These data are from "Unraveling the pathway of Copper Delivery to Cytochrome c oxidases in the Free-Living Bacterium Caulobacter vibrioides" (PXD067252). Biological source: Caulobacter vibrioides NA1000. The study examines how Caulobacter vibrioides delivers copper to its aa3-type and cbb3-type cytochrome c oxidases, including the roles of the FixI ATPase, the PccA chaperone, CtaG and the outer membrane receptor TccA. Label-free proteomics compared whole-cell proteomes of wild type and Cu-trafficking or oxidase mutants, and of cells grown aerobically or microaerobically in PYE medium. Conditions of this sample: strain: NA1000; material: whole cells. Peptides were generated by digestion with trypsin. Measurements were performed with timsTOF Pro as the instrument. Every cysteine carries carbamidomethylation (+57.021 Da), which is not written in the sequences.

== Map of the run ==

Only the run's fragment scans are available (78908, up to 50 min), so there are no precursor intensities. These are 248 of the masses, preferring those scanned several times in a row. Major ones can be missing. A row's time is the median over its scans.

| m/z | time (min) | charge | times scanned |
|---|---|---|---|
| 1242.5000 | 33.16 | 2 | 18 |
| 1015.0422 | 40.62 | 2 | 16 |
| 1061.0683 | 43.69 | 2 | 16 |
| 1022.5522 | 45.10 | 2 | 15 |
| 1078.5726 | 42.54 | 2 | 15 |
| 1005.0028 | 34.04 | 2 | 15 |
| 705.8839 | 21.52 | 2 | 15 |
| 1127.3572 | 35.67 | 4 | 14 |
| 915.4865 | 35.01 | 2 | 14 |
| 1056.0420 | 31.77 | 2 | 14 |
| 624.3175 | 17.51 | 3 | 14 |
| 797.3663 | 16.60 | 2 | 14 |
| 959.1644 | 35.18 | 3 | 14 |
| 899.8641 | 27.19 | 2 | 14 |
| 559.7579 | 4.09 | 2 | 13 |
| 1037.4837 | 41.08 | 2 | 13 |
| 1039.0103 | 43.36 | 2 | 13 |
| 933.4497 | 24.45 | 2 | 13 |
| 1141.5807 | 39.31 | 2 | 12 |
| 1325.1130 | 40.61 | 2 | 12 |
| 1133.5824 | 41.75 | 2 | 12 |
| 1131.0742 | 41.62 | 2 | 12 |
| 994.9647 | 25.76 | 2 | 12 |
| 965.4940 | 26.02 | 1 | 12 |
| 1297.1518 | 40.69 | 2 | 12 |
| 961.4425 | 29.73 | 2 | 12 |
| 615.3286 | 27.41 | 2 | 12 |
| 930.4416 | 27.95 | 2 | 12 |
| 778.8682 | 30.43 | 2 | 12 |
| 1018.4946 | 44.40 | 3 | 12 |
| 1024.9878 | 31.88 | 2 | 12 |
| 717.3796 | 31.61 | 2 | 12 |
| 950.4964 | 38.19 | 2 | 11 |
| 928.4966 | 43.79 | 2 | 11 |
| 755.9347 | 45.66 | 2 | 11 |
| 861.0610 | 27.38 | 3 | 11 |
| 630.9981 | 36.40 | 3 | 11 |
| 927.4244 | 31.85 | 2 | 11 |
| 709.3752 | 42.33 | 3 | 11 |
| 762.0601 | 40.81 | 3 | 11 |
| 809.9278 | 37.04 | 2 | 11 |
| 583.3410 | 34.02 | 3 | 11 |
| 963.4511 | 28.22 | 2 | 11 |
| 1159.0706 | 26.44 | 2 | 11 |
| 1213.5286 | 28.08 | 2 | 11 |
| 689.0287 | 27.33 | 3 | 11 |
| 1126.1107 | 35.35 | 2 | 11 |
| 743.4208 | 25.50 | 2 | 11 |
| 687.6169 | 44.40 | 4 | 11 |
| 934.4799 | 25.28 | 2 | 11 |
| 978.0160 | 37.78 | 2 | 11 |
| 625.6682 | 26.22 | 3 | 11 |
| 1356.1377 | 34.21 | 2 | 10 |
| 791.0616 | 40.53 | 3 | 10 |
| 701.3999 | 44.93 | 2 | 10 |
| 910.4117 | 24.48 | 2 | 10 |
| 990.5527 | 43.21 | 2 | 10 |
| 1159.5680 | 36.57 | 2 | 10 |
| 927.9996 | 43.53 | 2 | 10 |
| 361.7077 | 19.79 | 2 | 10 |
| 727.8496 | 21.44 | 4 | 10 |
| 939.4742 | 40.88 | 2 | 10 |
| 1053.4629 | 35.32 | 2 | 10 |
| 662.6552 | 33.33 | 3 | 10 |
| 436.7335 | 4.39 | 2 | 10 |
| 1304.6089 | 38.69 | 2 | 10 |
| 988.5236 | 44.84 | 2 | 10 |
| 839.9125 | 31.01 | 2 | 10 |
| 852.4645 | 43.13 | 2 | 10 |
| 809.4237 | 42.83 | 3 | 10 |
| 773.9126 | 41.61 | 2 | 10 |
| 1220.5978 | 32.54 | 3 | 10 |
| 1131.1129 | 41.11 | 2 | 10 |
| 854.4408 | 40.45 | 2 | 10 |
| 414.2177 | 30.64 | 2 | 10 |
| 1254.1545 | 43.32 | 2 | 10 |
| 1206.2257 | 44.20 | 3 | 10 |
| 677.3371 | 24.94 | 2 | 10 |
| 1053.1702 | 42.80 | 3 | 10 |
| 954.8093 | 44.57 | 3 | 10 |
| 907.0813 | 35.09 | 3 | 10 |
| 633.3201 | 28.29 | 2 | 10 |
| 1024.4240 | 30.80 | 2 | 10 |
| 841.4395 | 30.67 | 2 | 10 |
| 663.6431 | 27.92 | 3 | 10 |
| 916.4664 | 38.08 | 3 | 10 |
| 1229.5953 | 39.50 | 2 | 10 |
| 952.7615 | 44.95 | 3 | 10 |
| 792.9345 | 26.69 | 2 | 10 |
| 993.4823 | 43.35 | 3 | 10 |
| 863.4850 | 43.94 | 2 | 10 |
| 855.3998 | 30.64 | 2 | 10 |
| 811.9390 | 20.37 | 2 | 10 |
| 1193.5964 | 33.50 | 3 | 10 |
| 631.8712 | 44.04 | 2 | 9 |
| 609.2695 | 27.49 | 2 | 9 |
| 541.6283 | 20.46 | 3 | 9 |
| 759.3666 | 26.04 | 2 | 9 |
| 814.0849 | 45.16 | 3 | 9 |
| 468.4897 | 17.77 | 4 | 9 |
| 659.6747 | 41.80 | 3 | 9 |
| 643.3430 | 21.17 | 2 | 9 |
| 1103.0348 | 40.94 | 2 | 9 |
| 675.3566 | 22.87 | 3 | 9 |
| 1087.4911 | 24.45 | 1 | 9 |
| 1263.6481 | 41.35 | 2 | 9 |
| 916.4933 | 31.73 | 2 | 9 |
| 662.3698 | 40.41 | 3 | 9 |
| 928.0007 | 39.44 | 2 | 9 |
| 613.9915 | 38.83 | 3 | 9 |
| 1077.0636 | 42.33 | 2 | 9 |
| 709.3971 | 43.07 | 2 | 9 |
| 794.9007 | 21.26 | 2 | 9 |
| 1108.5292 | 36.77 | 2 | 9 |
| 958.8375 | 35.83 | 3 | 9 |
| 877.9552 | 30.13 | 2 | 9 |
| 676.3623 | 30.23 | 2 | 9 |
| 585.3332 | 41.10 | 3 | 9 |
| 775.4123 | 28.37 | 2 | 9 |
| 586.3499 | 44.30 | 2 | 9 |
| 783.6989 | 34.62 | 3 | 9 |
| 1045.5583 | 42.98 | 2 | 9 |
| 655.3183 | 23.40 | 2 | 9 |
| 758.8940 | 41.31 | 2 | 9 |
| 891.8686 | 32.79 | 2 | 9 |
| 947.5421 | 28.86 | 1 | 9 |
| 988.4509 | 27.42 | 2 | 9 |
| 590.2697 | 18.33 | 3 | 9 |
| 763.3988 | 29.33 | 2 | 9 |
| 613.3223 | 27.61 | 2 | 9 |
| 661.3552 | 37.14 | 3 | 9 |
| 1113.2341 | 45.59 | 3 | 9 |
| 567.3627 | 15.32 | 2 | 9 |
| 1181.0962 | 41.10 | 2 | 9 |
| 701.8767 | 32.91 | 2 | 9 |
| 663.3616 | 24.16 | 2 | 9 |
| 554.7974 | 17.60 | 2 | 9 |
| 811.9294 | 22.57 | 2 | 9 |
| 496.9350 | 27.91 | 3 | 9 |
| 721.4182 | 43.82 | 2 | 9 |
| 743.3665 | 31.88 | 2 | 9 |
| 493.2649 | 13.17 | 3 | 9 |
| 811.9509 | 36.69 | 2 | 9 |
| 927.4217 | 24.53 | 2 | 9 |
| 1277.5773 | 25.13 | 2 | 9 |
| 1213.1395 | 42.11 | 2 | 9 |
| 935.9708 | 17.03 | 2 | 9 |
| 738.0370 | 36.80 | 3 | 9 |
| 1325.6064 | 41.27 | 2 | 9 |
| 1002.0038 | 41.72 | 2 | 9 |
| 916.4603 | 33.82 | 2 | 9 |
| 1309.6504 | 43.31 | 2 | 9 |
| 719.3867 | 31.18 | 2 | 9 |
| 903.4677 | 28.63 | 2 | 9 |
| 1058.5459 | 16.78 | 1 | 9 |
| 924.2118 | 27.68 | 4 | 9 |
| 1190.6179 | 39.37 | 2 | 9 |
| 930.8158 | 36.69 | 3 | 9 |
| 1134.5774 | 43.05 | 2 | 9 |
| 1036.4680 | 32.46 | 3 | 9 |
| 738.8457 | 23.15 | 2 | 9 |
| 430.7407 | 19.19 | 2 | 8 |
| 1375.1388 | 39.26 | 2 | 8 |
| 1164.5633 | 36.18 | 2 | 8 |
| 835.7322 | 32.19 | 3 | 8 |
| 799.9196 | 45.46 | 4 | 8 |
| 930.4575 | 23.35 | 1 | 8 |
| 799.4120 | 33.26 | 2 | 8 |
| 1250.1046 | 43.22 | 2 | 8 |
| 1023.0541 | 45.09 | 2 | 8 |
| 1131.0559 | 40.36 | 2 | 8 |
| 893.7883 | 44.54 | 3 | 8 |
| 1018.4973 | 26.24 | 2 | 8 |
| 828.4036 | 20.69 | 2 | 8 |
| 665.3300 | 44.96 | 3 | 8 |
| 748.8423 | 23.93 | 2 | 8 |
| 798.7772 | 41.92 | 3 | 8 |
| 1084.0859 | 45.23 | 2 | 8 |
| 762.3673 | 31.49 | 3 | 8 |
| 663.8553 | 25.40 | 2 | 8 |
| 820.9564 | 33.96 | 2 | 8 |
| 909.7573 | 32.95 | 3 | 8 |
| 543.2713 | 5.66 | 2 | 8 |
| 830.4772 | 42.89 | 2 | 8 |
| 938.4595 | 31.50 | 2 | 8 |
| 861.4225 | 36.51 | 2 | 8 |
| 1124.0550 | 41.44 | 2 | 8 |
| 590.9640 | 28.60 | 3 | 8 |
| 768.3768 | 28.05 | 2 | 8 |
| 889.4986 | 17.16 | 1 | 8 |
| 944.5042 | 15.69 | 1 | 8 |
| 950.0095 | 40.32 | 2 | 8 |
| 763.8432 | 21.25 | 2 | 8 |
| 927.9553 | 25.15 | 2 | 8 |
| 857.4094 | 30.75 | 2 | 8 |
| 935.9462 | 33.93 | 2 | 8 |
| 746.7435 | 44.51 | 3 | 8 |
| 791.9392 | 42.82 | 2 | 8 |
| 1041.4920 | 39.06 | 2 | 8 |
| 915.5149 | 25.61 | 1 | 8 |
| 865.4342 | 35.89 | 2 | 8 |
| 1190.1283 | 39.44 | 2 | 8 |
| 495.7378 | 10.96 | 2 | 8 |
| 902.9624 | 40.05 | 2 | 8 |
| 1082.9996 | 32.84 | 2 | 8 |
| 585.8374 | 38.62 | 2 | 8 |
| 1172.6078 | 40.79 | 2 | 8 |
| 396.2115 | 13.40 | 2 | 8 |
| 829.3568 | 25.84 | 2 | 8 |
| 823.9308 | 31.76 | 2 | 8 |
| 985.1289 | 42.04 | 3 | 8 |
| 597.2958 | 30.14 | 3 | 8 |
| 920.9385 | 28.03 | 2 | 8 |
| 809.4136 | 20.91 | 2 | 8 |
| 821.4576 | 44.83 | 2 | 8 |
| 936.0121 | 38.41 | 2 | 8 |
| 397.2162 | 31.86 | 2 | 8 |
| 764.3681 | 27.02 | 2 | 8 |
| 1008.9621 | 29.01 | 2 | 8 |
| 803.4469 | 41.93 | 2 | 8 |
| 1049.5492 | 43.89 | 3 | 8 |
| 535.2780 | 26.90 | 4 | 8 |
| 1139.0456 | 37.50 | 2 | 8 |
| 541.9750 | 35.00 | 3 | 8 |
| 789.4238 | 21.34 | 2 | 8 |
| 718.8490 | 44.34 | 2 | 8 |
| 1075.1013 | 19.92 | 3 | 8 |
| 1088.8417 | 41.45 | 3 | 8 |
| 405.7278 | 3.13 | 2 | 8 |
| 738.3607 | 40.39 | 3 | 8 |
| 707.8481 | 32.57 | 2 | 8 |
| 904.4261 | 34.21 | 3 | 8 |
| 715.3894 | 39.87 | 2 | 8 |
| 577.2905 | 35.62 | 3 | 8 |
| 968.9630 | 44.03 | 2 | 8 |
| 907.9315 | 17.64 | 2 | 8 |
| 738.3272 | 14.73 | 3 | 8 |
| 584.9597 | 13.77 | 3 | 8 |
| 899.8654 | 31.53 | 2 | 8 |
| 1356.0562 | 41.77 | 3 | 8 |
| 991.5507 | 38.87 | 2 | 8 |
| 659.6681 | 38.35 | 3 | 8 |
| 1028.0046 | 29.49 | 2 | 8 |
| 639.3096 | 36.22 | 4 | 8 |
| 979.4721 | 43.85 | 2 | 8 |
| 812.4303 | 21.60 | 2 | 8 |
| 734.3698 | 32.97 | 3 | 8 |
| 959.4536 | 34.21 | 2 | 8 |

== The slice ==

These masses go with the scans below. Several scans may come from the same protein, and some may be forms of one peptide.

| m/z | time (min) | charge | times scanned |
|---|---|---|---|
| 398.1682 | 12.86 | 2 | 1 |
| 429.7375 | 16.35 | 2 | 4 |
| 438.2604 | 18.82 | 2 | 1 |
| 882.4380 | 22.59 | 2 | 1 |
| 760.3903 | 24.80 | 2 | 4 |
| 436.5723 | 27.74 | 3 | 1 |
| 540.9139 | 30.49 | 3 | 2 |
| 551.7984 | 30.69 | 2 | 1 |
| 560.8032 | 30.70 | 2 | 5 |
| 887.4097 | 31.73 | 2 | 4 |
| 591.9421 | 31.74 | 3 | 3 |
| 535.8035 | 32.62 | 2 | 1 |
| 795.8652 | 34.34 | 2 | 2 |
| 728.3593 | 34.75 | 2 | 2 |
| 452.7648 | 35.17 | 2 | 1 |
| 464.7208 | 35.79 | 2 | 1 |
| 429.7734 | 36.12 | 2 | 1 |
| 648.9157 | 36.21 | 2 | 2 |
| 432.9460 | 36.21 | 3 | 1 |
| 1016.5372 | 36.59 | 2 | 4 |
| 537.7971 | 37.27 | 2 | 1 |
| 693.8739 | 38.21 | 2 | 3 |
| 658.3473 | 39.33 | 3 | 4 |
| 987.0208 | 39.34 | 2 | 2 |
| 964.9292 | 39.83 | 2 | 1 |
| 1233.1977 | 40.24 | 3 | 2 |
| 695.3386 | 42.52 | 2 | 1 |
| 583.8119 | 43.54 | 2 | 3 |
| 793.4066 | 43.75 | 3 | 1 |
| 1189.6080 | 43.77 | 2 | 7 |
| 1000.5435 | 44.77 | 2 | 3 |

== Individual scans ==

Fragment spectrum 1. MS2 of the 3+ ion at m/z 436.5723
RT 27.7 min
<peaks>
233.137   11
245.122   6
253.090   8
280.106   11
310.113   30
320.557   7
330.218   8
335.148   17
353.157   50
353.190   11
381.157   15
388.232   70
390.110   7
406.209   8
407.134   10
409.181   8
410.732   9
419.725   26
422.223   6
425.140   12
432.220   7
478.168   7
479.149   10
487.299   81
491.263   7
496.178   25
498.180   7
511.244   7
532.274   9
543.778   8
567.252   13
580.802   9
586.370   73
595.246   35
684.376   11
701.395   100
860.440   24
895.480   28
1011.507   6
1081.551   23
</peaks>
Leading candidate: LLADGHDVVGVGR
Confidence: almost certain
Fragment ions: 388.232: y4; 409.181: GHDV internal; 410.732: y8-H2O(2+); 419.725: y8(2+); 425.140: DGHD internal; 487.299: y5; 532.274: y11-H2O(2+); 586.370: y6; 684.376: y7-NH3; 701.395: y7; 895.480: y9; 1081.551: y11

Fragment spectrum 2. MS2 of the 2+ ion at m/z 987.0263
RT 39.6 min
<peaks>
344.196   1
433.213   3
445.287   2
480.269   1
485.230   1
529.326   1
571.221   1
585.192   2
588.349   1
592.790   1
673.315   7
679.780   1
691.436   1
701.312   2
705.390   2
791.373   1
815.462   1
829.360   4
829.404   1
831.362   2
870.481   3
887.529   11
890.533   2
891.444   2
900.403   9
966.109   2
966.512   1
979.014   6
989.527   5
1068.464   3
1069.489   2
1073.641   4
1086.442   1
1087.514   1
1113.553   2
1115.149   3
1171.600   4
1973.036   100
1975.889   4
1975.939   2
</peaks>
Leading candidate: MTLSMHQASVPVFVQGLK
Confidence: highly likely
Fragment ions: 433.213: b4; 673.315: a6; 701.312: b6; 705.390: y13(2+); 829.360: b7; 887.529: y8; 900.403: b8; 1069.489: b10-NH3; 1073.641: y10; 1973.036: precursor

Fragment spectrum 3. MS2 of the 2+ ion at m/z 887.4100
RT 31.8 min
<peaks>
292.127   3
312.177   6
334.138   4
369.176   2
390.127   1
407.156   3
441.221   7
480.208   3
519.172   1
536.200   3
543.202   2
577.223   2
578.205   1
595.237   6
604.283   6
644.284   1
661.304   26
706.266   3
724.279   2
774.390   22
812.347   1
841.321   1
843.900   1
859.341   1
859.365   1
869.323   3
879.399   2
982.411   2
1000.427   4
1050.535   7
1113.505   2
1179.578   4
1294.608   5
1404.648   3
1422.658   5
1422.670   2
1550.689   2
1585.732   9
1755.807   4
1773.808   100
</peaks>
Leading candidate: STYQDEYILGYEHR
Confidence: almost certain
Fragment ions: 292.127: YQ internal; 312.177: y2; 334.138: b3-H2O; 407.156: YQD internal; 441.221: y3; 480.208: b4; 536.200: YQDE internal; 577.223: b5-H2O; 578.205: b5-NH3; 595.237: b5; 604.283: y4; 644.284: y5-NH3; 661.304: y5; 706.266: b6-H2O; 724.279: b6; 774.390: y6; 843.900: y13(2+); 869.323: b7-H2O; 982.411: b8-H2O; 1000.427: b8; 1050.535: y8; 1113.505: b9; 1179.578: y9; 1294.608: y10; 1404.648: y11-H2O; 1422.670: y11; 1585.732: y12; 1773.808: precursor

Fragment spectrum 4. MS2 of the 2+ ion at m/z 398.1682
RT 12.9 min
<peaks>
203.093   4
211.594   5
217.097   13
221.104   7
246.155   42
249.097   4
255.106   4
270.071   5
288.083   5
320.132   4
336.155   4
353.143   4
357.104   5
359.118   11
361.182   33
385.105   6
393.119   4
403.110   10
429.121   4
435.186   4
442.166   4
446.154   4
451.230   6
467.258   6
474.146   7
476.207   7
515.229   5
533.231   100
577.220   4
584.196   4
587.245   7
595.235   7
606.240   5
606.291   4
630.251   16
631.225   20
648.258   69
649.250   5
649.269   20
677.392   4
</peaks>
Leading candidate: FDGDDAR
Confidence: almost certain
Fragment ions: 246.155: y2; 288.083: DGD internal; 359.118: GDDA internal; 361.182: y3; 403.110: DGDD internal; 476.207: y4; 533.231: y5; 630.251: y6-H2O; 631.225: y6-NH3; 648.258: y6

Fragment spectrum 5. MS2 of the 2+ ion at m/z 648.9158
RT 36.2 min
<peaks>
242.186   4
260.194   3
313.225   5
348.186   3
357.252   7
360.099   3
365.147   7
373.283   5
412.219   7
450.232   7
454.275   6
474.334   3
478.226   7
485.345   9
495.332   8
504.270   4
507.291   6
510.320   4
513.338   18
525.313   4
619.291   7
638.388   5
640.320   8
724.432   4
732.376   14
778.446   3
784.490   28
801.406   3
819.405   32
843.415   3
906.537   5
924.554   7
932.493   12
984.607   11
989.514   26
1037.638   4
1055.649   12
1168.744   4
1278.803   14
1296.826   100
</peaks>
Leading candidate: KLASLPNVTIIK
Confidence: almost certain
Fragment ions: 242.186: b2; 260.194: y2; 313.225: b3; 373.283: y3; 412.219: SLPN internal; 454.275: b9-NH3(2+); 474.334: y4; 485.345: a5; 495.332: b5-H2O; 510.320: b10-H2O(2+); 513.338: b5; 638.388: PNVTII internal; 724.432: b7; 784.490: y7; 906.537: b9-H2O; 924.554: b9; 984.607: y9; 1037.638: b10; 1055.649: y10; 1168.744: y11; 1296.826: precursor
Looks chimeric with: SGYGLSLDDELK [z=2] - 365.147: b4; 504.270: y4; 619.291: y5; 732.376: y6; 932.493: y8; 989.514: y9

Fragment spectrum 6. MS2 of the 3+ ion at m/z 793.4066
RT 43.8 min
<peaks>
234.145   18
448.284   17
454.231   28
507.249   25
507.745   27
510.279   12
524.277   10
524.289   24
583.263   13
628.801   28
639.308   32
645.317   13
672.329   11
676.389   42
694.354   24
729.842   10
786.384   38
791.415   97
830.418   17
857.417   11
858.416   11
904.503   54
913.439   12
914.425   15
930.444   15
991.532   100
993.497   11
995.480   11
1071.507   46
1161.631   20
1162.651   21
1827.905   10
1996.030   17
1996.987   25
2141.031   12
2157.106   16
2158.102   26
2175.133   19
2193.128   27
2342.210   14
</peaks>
Leading candidate: ANPQLDFAGTTTGLSIDVETLSK
Confidence: almost certain
Fragment ions: 234.145: y2; 448.284: y4; 454.231: PQLD internal; 507.249: b5-NH3; 524.277: b5; 639.308: b6; 676.389: y6; 786.384: b7; 791.415: y7; 857.417: b8; 858.416: b8 isotope; 904.503: y8; 914.425: b9; 991.532: y9; 1161.631: y11; 2175.133: y21-H2O; 2193.128: y21

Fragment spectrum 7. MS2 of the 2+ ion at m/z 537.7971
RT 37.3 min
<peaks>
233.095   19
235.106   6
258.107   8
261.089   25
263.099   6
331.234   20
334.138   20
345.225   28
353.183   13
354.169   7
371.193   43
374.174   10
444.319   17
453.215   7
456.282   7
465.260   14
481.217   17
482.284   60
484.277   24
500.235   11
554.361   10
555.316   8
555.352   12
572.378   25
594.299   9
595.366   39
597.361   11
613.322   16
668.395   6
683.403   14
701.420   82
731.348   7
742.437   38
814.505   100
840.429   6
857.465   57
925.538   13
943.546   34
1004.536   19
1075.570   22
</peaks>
Leading candidate: MEIEQILAK
Confidence: almost certain
Fragment ions: 233.095: a2; 258.107: EQ internal; 261.089: b2; 331.234: y3; 353.183: IEQ-H2O internal; 371.193: IEQ internal; 374.174: b3; 444.319: y4; 484.277: IEQI internal; 500.235: EIEQ internal; 555.352: y5-NH3; 572.378: y5; 683.403: y6-H2O; 701.420: y6; 814.505: y7; 925.538: y8-H2O; 943.546: y8
Looks chimeric with: AFDFLHAVR [z=2] - 334.138: b3; 345.225: y3; 482.284: y4; 595.366: y5; 731.348: b6; 742.437: y6; 857.465: y7; 1004.536: y8

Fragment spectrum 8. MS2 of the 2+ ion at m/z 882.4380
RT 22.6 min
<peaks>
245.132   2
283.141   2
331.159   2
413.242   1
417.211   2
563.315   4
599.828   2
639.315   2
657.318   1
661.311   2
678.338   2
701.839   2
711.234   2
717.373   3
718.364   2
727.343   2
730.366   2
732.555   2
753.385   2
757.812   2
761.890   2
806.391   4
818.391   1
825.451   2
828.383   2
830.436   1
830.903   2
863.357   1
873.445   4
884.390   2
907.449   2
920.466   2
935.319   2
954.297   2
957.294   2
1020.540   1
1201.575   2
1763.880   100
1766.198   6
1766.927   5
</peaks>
Leading candidate: DKSPNTTITQN(+0.98)SLTSR
Confidence: highly likely
Fragment ions: 331.159: b3; 563.315: y5; 661.311: y6-NH3; 678.338: y6; 717.373: y13(2+); 806.391: y7; 873.445: precursor-H2O(2+); 907.449: y8; 1020.540: y9; 1201.575: b11; 1763.880: precursor

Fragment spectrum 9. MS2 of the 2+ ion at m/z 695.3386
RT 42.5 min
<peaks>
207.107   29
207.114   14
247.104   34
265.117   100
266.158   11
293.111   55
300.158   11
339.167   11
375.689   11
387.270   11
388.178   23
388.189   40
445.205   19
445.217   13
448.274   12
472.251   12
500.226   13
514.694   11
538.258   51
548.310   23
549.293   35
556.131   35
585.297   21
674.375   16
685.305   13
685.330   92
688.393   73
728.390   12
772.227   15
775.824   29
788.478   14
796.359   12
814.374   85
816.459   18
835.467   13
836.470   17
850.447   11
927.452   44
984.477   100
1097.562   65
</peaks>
Leading candidate: EYLGLEFSFER
Confidence: almost certain
Fragment ions: 265.117: a2; 293.111: b2; 388.189: b3-H2O; 445.205: b4-H2O; 538.258: y4; 549.293: y9(2+); 685.330: y5; 796.359: y6-H2O; 814.374: y6; 927.452: y7; 984.477: y8; 1097.562: y9

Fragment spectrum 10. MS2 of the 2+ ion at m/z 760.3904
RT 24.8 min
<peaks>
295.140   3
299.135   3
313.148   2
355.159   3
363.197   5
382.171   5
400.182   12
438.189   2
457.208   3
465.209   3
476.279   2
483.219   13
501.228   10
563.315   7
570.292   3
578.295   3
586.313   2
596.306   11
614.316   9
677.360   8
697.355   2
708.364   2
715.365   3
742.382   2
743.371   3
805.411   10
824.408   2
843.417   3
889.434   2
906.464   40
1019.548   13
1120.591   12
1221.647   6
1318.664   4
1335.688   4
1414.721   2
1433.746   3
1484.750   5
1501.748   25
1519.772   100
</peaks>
Leading candidate: SPNTTITQNSLTSR
Confidence: almost certain
Fragment ions: 295.140: PNT-H2O internal; 299.135: b3; 313.148: PNT internal; 363.197: y3; 382.171: b4-H2O; 400.182: b4; 476.279: y4; 483.219: b5-H2O; 501.228: b5; 563.315: y5; 596.306: b6-H2O; 614.316: b6; 677.360: y6; 697.355: b7-H2O; 708.364: y13-NH3(2+); 715.365: b7; 805.411: y7; 843.417: b8; 889.434: y8-NH3; 906.464: y8; 1019.548: y9; 1120.591: y10; 1221.647: y11; 1318.664: y12-NH3; 1335.688: y12; 1414.721: y13-H2O; 1519.772: precursor

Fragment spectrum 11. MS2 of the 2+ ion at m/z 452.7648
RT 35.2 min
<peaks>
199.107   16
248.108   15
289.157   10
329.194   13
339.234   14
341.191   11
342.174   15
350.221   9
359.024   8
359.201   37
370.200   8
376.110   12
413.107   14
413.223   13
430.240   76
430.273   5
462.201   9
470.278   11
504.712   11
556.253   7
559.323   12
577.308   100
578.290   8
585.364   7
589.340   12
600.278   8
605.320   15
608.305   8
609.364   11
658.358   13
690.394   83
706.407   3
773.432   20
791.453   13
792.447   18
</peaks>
Leading candidate: LTLFAPSR
Confidence: almost certain
Fragment ions: 289.157: y5(2+); 341.191: y3-H2O; 342.174: y3-NH3; 359.201: y3; 430.240: y4; 577.308: y5; 690.394: y6; 773.432: y7-H2O

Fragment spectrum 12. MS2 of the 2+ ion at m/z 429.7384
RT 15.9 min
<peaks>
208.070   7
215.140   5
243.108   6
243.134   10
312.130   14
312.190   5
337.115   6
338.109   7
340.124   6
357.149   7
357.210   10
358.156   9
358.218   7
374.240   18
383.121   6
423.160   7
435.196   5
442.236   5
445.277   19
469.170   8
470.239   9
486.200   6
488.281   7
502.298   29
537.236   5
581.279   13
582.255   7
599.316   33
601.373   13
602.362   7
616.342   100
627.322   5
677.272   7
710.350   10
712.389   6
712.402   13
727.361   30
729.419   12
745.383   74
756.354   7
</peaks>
Leading candidate: LENGANLK
Confidence: almost certain
Fragment ions: 215.140: a2; 243.108: NGA internal; 243.134: b2; 357.149: NGAN internal; 357.210: y3-NH3; 374.240: y3; 445.277: y4; 502.298: y5; 582.255: b6-NH3; 599.316: y6-NH3; 616.342: y6; 745.383: y7

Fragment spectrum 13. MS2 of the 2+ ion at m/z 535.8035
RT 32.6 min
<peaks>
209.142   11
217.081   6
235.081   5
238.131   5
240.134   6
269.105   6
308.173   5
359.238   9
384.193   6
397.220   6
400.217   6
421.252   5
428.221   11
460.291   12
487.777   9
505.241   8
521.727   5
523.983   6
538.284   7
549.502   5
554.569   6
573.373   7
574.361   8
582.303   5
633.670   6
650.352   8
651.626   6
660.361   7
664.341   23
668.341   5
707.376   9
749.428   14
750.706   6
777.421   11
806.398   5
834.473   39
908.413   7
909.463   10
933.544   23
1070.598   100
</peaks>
Leading candidate: HVAIDGALFK
Confidence: almost certain
Fragment ions: 209.142: a2; 308.173: b3; 421.252: b4; 460.291: y4-H2O; 650.352: y6; 664.341: b7; 749.428: a8; 777.421: b8; 834.473: y8; 933.544: y9; 1070.598: precursor

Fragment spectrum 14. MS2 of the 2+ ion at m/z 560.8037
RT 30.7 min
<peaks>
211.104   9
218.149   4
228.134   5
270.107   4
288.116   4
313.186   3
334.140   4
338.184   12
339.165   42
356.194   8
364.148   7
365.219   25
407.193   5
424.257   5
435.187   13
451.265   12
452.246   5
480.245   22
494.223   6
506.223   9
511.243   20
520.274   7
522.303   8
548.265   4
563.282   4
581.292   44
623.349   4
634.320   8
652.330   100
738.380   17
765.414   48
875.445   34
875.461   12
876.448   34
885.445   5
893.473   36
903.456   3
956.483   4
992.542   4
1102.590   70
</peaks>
Leading candidate: QVQIATDFAK
Confidence: almost certain
Fragment ions: 218.149: y2; 228.134: b2; 270.107: ATD-H2O internal; 288.116: ATD internal; 313.186: QIA internal; 334.140: DFA internal; 338.184: b3-H2O; 339.165: b3-NH3; 356.194: b3; 364.148: TDF internal; 365.219: y3; 435.187: ATDF internal; 451.265: b4-H2O; 452.246: b4-NH3; 480.245: y4; 522.303: b5-H2O; 563.282: y5-H2O; 581.292: y5; 623.349: b6-H2O; 634.320: y6-H2O; 652.330: y6; 738.380: b7-H2O; 765.414: y7; 875.461: y8-H2O; 876.448: y8-NH3; 885.445: b8-H2O; 893.473: y8; 903.456: b8; 956.483: b9-H2O; 992.542: y9

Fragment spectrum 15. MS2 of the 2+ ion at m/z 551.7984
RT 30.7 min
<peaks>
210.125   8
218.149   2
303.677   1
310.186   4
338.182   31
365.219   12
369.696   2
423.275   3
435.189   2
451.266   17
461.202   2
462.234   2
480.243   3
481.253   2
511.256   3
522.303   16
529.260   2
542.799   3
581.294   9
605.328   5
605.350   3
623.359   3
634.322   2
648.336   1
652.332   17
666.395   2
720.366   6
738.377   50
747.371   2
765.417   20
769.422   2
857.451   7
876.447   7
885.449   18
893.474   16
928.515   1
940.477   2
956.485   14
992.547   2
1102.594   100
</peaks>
Leading candidate: no reliable match

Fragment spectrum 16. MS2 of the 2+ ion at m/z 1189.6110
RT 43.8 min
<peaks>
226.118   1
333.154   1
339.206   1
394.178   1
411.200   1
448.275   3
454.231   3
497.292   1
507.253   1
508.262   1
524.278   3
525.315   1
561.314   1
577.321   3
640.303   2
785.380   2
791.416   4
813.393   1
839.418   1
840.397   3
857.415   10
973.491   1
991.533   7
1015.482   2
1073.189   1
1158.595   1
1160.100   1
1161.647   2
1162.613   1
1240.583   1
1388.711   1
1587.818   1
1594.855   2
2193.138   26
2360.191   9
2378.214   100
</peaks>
The same neutral mass as scan 6, in a different charge state and at about the same time. Recurring here: that scan's b5, b8, y4, y7, y9, y11 and y21.
Leading candidate: ANPQLDFAGTTTGLSIDVETLSK
Confidence: highly likely
Fragment ions: 339.206: PQL internal; 394.178: b4-NH3; 411.200: b4; 448.275: y4; 454.231: PQLD internal; 507.253: b5-NH3; 524.278: b5; 577.321: y5; 791.416: y7; 839.418: b8-H2O; 840.397: b8-NH3; 857.415: b8; 991.533: y9; 1015.482: b10; 1161.647: y11; 1587.818: b16; 2193.138: y21; 2378.214: precursor

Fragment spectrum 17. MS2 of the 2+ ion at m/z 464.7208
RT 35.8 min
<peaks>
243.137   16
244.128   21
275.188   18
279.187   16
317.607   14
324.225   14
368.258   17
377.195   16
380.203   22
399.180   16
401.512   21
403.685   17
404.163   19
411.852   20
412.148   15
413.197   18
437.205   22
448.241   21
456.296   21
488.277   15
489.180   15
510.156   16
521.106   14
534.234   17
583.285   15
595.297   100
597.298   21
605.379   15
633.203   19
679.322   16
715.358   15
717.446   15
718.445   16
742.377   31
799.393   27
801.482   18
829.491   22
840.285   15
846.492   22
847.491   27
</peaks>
Leading candidate: EGFFAAMR
Confidence: almost certain
Fragment ions: 377.195: y3; 448.241: y4; 534.234: b5-H2O; 595.297: y5; 742.377: y6; 799.393: y7

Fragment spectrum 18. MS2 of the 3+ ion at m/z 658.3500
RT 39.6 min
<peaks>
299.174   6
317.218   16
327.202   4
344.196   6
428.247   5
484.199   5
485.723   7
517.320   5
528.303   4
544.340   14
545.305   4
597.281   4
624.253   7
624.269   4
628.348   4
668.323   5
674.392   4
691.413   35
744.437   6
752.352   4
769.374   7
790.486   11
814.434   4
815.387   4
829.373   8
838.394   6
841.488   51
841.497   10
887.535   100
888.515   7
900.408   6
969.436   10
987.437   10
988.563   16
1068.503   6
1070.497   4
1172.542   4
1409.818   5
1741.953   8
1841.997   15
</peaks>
The same neutral mass as scan 2, at another charge and at about the same time. Shared peaks include that scan's b7, b8 and y8.
Leading candidate: MTLSMHQASVPVFVQGLK
Confidence: almost certain
Fragment ions: 299.174: QGL internal; 317.218: y3; 344.196: PVF internal; 428.247: y4-NH3; 484.199: SMHQ internal; 544.340: y5; 628.348: y12-NH3(2+); 674.392: y6-NH3; 691.413: y6; 790.486: y7; 814.434: y15(2+); 829.373: b7; 887.535: y8; 900.408: b8; 969.436: b9-H2O; 987.437: b9; 1068.503: b10-H2O; 1841.997: y17

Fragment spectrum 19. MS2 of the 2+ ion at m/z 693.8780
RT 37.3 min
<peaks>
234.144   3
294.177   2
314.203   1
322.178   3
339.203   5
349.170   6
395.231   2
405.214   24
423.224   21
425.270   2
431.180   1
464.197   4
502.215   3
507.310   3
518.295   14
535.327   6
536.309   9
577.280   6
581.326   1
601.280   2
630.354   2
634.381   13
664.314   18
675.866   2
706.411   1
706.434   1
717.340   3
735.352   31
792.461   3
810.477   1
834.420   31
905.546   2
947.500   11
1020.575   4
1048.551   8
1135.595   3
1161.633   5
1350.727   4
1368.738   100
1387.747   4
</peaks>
Leading candidate: QPITLVASLDDSK
Confidence: almost certain
Fragment ions: 234.144: y2; 322.178: b3-NH3; 339.203: b3; 349.170: y3; 423.224: b4-NH3; 431.180: SLDD internal; 464.197: y4; 535.327: b5-H2O; 536.309: b5-NH3; 577.280: y5; 581.326: y11(2+); 664.314: y6; 706.411: b7-NH3; 717.340: y7-H2O; 735.352: y7; 792.461: b8-H2O; 810.477: b8; 834.420: y8; 905.546: b9-H2O; 947.500: y9; 1020.575: b10-H2O; 1048.551: y10; 1135.595: b11-H2O; 1161.633: y11

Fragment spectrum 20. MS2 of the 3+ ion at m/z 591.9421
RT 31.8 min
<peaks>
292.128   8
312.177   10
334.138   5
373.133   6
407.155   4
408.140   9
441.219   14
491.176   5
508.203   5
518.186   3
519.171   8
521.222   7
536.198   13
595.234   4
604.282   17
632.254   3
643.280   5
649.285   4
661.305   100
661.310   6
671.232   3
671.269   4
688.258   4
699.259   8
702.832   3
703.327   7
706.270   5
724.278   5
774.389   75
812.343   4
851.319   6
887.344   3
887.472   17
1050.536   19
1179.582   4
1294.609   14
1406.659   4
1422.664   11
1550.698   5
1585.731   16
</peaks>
Same neutral mass as scan 3, in a different charge state and at about the same time. Shared peaks include scan 3's y4, y5, y6, y8, y9, y10, y11 and y12.
Leading candidate: STYQDEYILGYEHR
Confidence: almost certain
Fragment ions: 292.128: YQ internal; 312.177: y2; 334.138: b3-H2O; 373.133: QDE internal; 407.155: YQD internal; 408.140: DEY internal; 441.219: y3; 508.203: TYQD internal; 521.222: DEYI internal; 536.198: YQDE internal; 595.234: b5; 604.282: y4; 661.305: y5; 702.832: y11-H2O(2+); 703.327: y11-NH3(2+); 706.270: b6-H2O; 724.278: b6; 774.389: y6; 887.344: b7; 887.472: y7; 1050.536: y8; 1179.582: y9; 1294.609: y10; 1422.664: y11; 1585.731: y12

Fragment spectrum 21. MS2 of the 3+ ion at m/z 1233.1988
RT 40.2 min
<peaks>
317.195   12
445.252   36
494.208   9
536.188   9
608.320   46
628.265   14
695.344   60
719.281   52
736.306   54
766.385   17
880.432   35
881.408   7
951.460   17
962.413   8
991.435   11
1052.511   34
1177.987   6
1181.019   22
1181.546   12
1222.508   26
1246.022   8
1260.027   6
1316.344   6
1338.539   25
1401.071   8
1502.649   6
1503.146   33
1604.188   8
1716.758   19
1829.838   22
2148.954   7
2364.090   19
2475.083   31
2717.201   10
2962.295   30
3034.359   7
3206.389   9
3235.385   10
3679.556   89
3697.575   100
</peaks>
Leading candidate: YGCIGNAPENFDPNDGFLEQDYETANASYGAAAR
Confidence: almost certain
Fragment ions: 317.195: y3; 445.252: y5; 494.208: b4; 608.320: y6; 695.344: y7; 719.281: b7-NH3; 736.306: b7; 766.385: y8; 880.432: y9; 951.460: y10; 962.413: b9; 1052.511: y11; 1181.546: y12; 1338.539: b12; 1716.758: y16; 1829.838: y17; 2148.954: y20; 2475.083: y23; 2962.295: y27; 3235.385: b29-H2O; 3697.575: precursor

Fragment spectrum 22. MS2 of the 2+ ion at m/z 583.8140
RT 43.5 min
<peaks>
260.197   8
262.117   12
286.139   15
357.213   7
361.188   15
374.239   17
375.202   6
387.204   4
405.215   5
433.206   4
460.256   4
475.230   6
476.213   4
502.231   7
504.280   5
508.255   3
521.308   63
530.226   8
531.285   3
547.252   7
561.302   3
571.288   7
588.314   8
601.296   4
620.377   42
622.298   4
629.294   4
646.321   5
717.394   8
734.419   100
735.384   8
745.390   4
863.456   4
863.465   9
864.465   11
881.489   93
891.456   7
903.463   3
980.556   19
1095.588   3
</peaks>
Leading candidate: ADVFNVFNLK
Confidence: almost certain
Fragment ions: 260.197: y2; 262.117: FN internal; 286.139: b3; 357.213: y3-NH3; 361.188: VFN internal; 374.239: y3; 375.202: FNL internal; 405.215: a4; 433.206: b4; 460.256: VFNV internal; 475.230: NVFN internal; 476.213: DVFN internal; 504.280: y4-NH3; 508.255: FNVF internal; 521.308: y4; 530.226: b5-NH3; 547.252: b5; 620.377: y5; 629.294: b6-NH3; 646.321: b6; 717.394: y6-NH3; 734.419: y6; 864.465: y7-NH3; 881.489: y7; 980.556: y8; 1095.588: y9

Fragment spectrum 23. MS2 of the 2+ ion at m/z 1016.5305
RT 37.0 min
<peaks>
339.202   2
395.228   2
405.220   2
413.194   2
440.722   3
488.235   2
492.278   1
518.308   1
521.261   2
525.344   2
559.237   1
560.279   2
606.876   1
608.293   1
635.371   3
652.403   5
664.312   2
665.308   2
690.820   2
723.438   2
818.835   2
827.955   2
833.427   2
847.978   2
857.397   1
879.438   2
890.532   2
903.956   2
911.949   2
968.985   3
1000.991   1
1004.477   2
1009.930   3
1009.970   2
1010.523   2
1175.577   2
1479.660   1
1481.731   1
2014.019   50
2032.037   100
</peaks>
Leading candidate: QPITLVASLDDSKGSVDMR
Confidence: highly likely
Fragment ions: 339.202: b3; 635.371: b6-NH3; 652.403: b6; 664.312: y6; 690.820: y13(2+); 723.438: b7; 879.438: y8; 903.956: y17(2+); 2032.037: precursor

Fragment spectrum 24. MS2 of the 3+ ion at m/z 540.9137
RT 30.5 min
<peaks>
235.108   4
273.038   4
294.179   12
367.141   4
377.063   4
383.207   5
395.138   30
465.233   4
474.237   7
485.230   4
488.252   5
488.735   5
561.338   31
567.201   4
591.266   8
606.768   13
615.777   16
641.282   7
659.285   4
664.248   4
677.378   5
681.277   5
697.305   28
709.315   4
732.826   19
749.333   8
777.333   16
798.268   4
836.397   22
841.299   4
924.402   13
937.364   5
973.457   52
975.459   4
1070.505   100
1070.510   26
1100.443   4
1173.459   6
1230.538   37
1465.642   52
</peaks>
Leading candidate: GVAYCPHCDGPLFK
Confidence: almost certain
Fragment ions: 235.108: AY internal; 294.179: y2; 395.138: AYC internal; 561.338: y5; 567.201: PHCDG internal; 606.768: y10-H2O(2+); 615.777: y10(2+); 664.248: PHCDGP internal; 697.305: y11(2+); 732.826: y12(2+); 836.397: y7; 973.457: y8; 1070.510: y9; 1230.538: y10

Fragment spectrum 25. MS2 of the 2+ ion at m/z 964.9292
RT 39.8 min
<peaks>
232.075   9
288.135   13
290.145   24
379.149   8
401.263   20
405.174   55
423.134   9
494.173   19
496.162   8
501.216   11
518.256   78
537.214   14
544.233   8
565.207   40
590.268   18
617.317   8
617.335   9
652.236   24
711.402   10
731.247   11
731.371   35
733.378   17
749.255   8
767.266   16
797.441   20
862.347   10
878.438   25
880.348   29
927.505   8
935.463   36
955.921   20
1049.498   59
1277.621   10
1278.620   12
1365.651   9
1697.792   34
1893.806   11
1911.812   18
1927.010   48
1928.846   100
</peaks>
Leading candidate: ACFDASDINGFNVIDDR
Confidence: almost certain
Fragment ions: 232.075: b2; 290.145: y2; 379.149: b3; 405.174: y3; 423.134: CFD internal; 494.173: b4; 518.256: y4; 537.214: a5; 565.207: b5; 617.317: y5; 652.236: b6; 731.371: y6; 749.255: b7-H2O; 767.266: b7; 862.347: b8-H2O; 878.438: y7; 880.348: b8; 935.463: y8; 955.921: precursor-H2O(2+); 1049.498: y9; 1277.621: y11; 1278.620: y11 isotope; 1697.792: y15; 1928.846: precursor

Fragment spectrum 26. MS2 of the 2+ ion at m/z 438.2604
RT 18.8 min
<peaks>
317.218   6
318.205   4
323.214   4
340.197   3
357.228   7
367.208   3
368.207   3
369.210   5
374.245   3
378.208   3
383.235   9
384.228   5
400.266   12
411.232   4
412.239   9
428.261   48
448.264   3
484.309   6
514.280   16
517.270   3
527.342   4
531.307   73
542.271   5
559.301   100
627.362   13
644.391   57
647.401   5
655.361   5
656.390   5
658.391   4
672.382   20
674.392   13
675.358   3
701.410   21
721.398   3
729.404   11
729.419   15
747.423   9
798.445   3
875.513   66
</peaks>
Leading candidate: RVTAMLGK
Confidence: almost certain
Fragment ions: 317.218: y3; 340.197: b3-NH3; 357.228: b3; 400.266: a4; 411.232: b4-NH3; 428.261: b4; 448.264: y4; 531.307: a5; 542.271: b5-NH3; 559.301: b5; 644.391: a6; 655.361: b6-NH3; 672.382: b6; 701.410: y7-H2O; 729.404: b7; 875.513: precursor

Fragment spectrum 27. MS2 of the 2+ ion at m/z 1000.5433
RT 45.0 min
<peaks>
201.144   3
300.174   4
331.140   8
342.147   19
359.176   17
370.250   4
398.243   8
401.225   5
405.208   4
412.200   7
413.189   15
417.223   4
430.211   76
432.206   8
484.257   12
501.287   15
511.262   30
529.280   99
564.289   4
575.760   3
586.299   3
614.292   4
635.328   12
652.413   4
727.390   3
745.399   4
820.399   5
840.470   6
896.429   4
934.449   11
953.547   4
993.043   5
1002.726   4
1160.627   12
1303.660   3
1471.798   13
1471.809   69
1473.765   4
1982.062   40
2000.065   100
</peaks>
Leading candidate: QVMAVPTILLNGQAFGQGR
Confidence: almost certain
Fragment ions: 342.147: b3-NH3; 359.176: b3; 398.243: LLNG internal; 401.225: VMAV internal; 412.200: b4-H2O; 413.189: b4-NH3; 417.223: y4; 430.211: b4; 501.287: a5; 511.262: b5-H2O; 529.280: b5; 564.289: y5; 635.328: y6; 727.390: b7; 820.399: y8; 840.470: b8; 934.449: y9; 953.547: b9; 1160.627: y11; 1471.798: y14; 2000.065: precursor

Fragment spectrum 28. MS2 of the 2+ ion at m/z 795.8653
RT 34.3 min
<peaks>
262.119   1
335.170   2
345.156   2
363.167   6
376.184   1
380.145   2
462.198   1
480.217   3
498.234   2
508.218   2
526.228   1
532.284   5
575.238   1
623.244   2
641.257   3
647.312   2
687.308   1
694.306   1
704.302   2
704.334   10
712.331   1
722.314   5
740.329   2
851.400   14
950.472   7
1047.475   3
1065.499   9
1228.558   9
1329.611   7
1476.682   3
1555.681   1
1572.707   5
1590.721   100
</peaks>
Leading candidate: GGFTYDVFGDRNDK
Confidence: almost certain
Fragment ions: 262.119: b3; 335.170: a4; 345.156: b4-H2O; 363.167: b4; 376.184: y3; 380.145: TYD internal; 498.234: a5; 508.218: b5-H2O; 526.228: b5; 532.284: y4; 623.244: b6-H2O; 641.257: b6; 647.312: y5; 687.308: y6-NH3; 704.334: y6; 712.331: a7; 722.314: b7-H2O; 740.329: b7; 851.400: y7; 950.472: y8; 1065.499: y9; 1228.558: y10; 1476.682: y12; 1590.721: precursor

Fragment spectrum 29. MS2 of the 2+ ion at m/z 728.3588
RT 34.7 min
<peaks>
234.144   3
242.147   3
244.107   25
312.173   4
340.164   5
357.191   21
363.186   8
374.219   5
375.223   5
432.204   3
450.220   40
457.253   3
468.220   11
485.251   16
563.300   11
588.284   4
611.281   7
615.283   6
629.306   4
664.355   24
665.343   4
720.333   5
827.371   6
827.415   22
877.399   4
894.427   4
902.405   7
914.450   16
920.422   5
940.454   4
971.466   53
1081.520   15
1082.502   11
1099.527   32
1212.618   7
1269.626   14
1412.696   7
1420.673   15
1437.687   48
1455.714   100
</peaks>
Leading candidate: WGLQGSYTISESK
Confidence: almost certain
Fragment ions: 234.144: y2; 244.107: b2; 357.191: b3; 363.186: y3; 432.204: y4-H2O; 450.220: y4; 457.253: a4; 468.220: b4-NH3; 485.251: b4; 563.300: y5; 629.306: b6; 664.355: y6; 827.415: y7; 914.450: y8; 971.466: y9; 1081.520: y10-H2O; 1082.502: y10-NH3; 1099.527: y10; 1212.618: y11; 1269.626: y12; 1455.714: precursor

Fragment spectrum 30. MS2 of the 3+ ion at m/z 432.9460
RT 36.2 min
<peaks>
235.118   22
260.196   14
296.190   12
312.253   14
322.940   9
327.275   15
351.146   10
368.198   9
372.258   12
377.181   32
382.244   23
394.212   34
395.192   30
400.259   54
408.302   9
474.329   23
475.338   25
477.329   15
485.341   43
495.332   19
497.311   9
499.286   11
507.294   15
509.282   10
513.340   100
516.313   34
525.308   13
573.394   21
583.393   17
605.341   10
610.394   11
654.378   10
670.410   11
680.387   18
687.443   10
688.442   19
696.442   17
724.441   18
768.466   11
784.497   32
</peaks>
The same neutral mass as scan 5, in a different charge state and at about the same time. Recurring here: that scan's b5, b7, y2, y4 and y7.
Leading candidate: KLASLPNVTIIK
Confidence: almost certain
Fragment ions: 260.196: y2; 382.244: b4-H2O; 400.259: b4; 474.329: y4; 495.332: b5-H2O; 513.340: b5; 525.308: PNVTI internal; 573.394: y5; 610.394: b6; 670.410: y6-NH3; 687.443: y6; 696.442: a7; 724.441: b7; 784.497: y7

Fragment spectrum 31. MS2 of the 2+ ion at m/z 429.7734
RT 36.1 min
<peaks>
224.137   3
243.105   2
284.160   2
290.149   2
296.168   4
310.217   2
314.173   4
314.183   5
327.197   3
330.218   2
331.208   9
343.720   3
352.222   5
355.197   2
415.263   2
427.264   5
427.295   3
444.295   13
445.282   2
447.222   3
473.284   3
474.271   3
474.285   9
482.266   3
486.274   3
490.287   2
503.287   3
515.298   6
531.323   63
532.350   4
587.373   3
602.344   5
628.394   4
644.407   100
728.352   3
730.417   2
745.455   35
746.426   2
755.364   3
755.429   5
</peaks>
Leading candidate: LTLSLGVR
Confidence: almost certain
Fragment ions: 310.217: b3-H2O; 314.183: y3-NH3; 331.208: y3; 427.264: y4-NH3; 444.295: y4; 531.323: y5; 644.407: y6; 745.455: y7

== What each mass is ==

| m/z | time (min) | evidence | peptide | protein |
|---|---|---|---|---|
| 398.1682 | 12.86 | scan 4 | FDGDDAR | Thioredoxin reductase (A0A0H3CAI8) |
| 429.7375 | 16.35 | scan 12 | LENGANLK | Thioredoxin reductase (A0A0H3CAI8) |
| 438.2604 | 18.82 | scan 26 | RVTAMLGK | Rrf2 family protein (A0A0H3C5A0) |
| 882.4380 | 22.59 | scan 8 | DKSPNTTITQN(+0.98)SLTSR | OAR protein (A0A0H3C6X0) |
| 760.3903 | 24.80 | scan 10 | SPNTTITQNSLTSR | OAR protein (A0A0H3C6X0) |
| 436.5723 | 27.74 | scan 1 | LLADGHDVVGVGR | NADH-ubiquinone oxidoreductase (A0A0H3CBZ3) |
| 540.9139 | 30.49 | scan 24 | GVAYCPHCDGPLFK | Thioredoxin reductase (A0A0H3CAI8) |
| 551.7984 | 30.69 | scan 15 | unlabelled | - |
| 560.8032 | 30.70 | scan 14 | QVQIATDFAK | DUF1993 domain-containing protein (A0A0H3CD32) |
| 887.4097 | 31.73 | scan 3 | STYQDEYILGYEHR | OAR protein (A0A0H3C6X0) |
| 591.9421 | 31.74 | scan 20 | STYQDEYILGYEHR | OAR protein (A0A0H3C6X0) |
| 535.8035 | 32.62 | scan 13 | HVAIDGALFK | Thioredoxin reductase (A0A0H3CAI8) |
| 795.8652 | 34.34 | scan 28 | GGFTYDVFGDRNDK | OAR protein (A0A0H3C6X0) |
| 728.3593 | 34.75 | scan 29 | WGLQGSYTISESK | OAR protein (A0A0H3C6X0) |
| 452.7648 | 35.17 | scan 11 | LTLFAPSR | Uncharacterized protein (A0A0H3C5C6) |
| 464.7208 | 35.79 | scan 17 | EGFFAAMR | Inosine-uridine nucleoside N-ribohydrolase (A0A0H3C7Y5) |
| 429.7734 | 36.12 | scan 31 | LTLSLGVR | OAR protein (A0A0H3C6X0) |
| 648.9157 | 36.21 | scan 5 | KLASLPNVTIIK | Thioredoxin reductase (A0A0H3CAI8) |
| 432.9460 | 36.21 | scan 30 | KLASLPNVTIIK | Thioredoxin reductase (A0A0H3CAI8) |
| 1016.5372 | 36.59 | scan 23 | QPITLVASLDDSKGSVDMR | Thioredoxin reductase (A0A0H3CAI8) |
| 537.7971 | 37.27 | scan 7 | MEIEQILAK | Thioredoxin reductase (A0A0H3CAI8) |
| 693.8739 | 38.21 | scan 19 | QPITLVASLDDSK | Thioredoxin reductase (A0A0H3CAI8) |
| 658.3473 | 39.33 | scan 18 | MTLSMHQASVPVFVQGLK | DUF1993 domain-containing protein (A0A0H3CD32) |
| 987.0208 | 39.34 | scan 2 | MTLSMHQASVPVFVQGLK | DUF1993 domain-containing protein (A0A0H3CD32) |
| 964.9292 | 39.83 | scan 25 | ACFDASDINGFNVIDDR | Uncharacterized protein (A0A0H3C5C6) |
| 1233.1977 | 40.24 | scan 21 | YGCIGNAPENFDPNDGFLEQDYETANASYGAAAR | OAR protein (A0A0H3C6X0) |
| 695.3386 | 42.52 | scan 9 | EYLGLEFSFER | OAR protein (A0A0H3C6X0) |
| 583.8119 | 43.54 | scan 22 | ADVFNVFNLK | OAR protein (A0A0H3C6X0) |
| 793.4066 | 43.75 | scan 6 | ANPQLDFAGTTTGLSIDVETLSK | OAR protein (A0A0H3C6X0) |
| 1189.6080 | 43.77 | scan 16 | ANPQLDFAGTTTGLSIDVETLSK | OAR protein (A0A0H3C6X0) |
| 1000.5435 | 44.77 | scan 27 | QVMAVPTILLNGQAFGQGR | Thioredoxin reductase (A0A0H3CAI8) |

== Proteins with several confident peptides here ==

- Scans 2, 14 and 18: 2 peptides of DUF1993 domain-containing protein (CCNA_03769, A0A0H3CD32). These scans cover residues 1-18 and 56-65 of its 168 residues.
- Scans 3, 6, 8, 9, 10, 16, 20, 21, 22, 28, 29 and 31: 10 peptides of OAR protein (CCNA_00974, A0A0H3C6X0). These scans cover residues 146-168, 287-302, 566-573, 598-611, 713-726, 825-835, 841-853, 922-955 and 1006-1015 of its 1055 residues.
- Scans 4, 5, 7, 12, 13, 19, 23, 24, 27 and 30: 9 peptides of Thioredoxin reductase (CCNA_03013, A0A0H3CAI8). These scans cover residues 19-37, 54-60, 150-159, 166-193, 306-313, 340-353 and 398-409 of its 527 residues.
- Scans 11 and 25: 2 peptides of Uncharacterized protein (CCNA_00687, A0A0H3C5C6). These scans cover residues 29-45 and 59-66 of its 123 residues.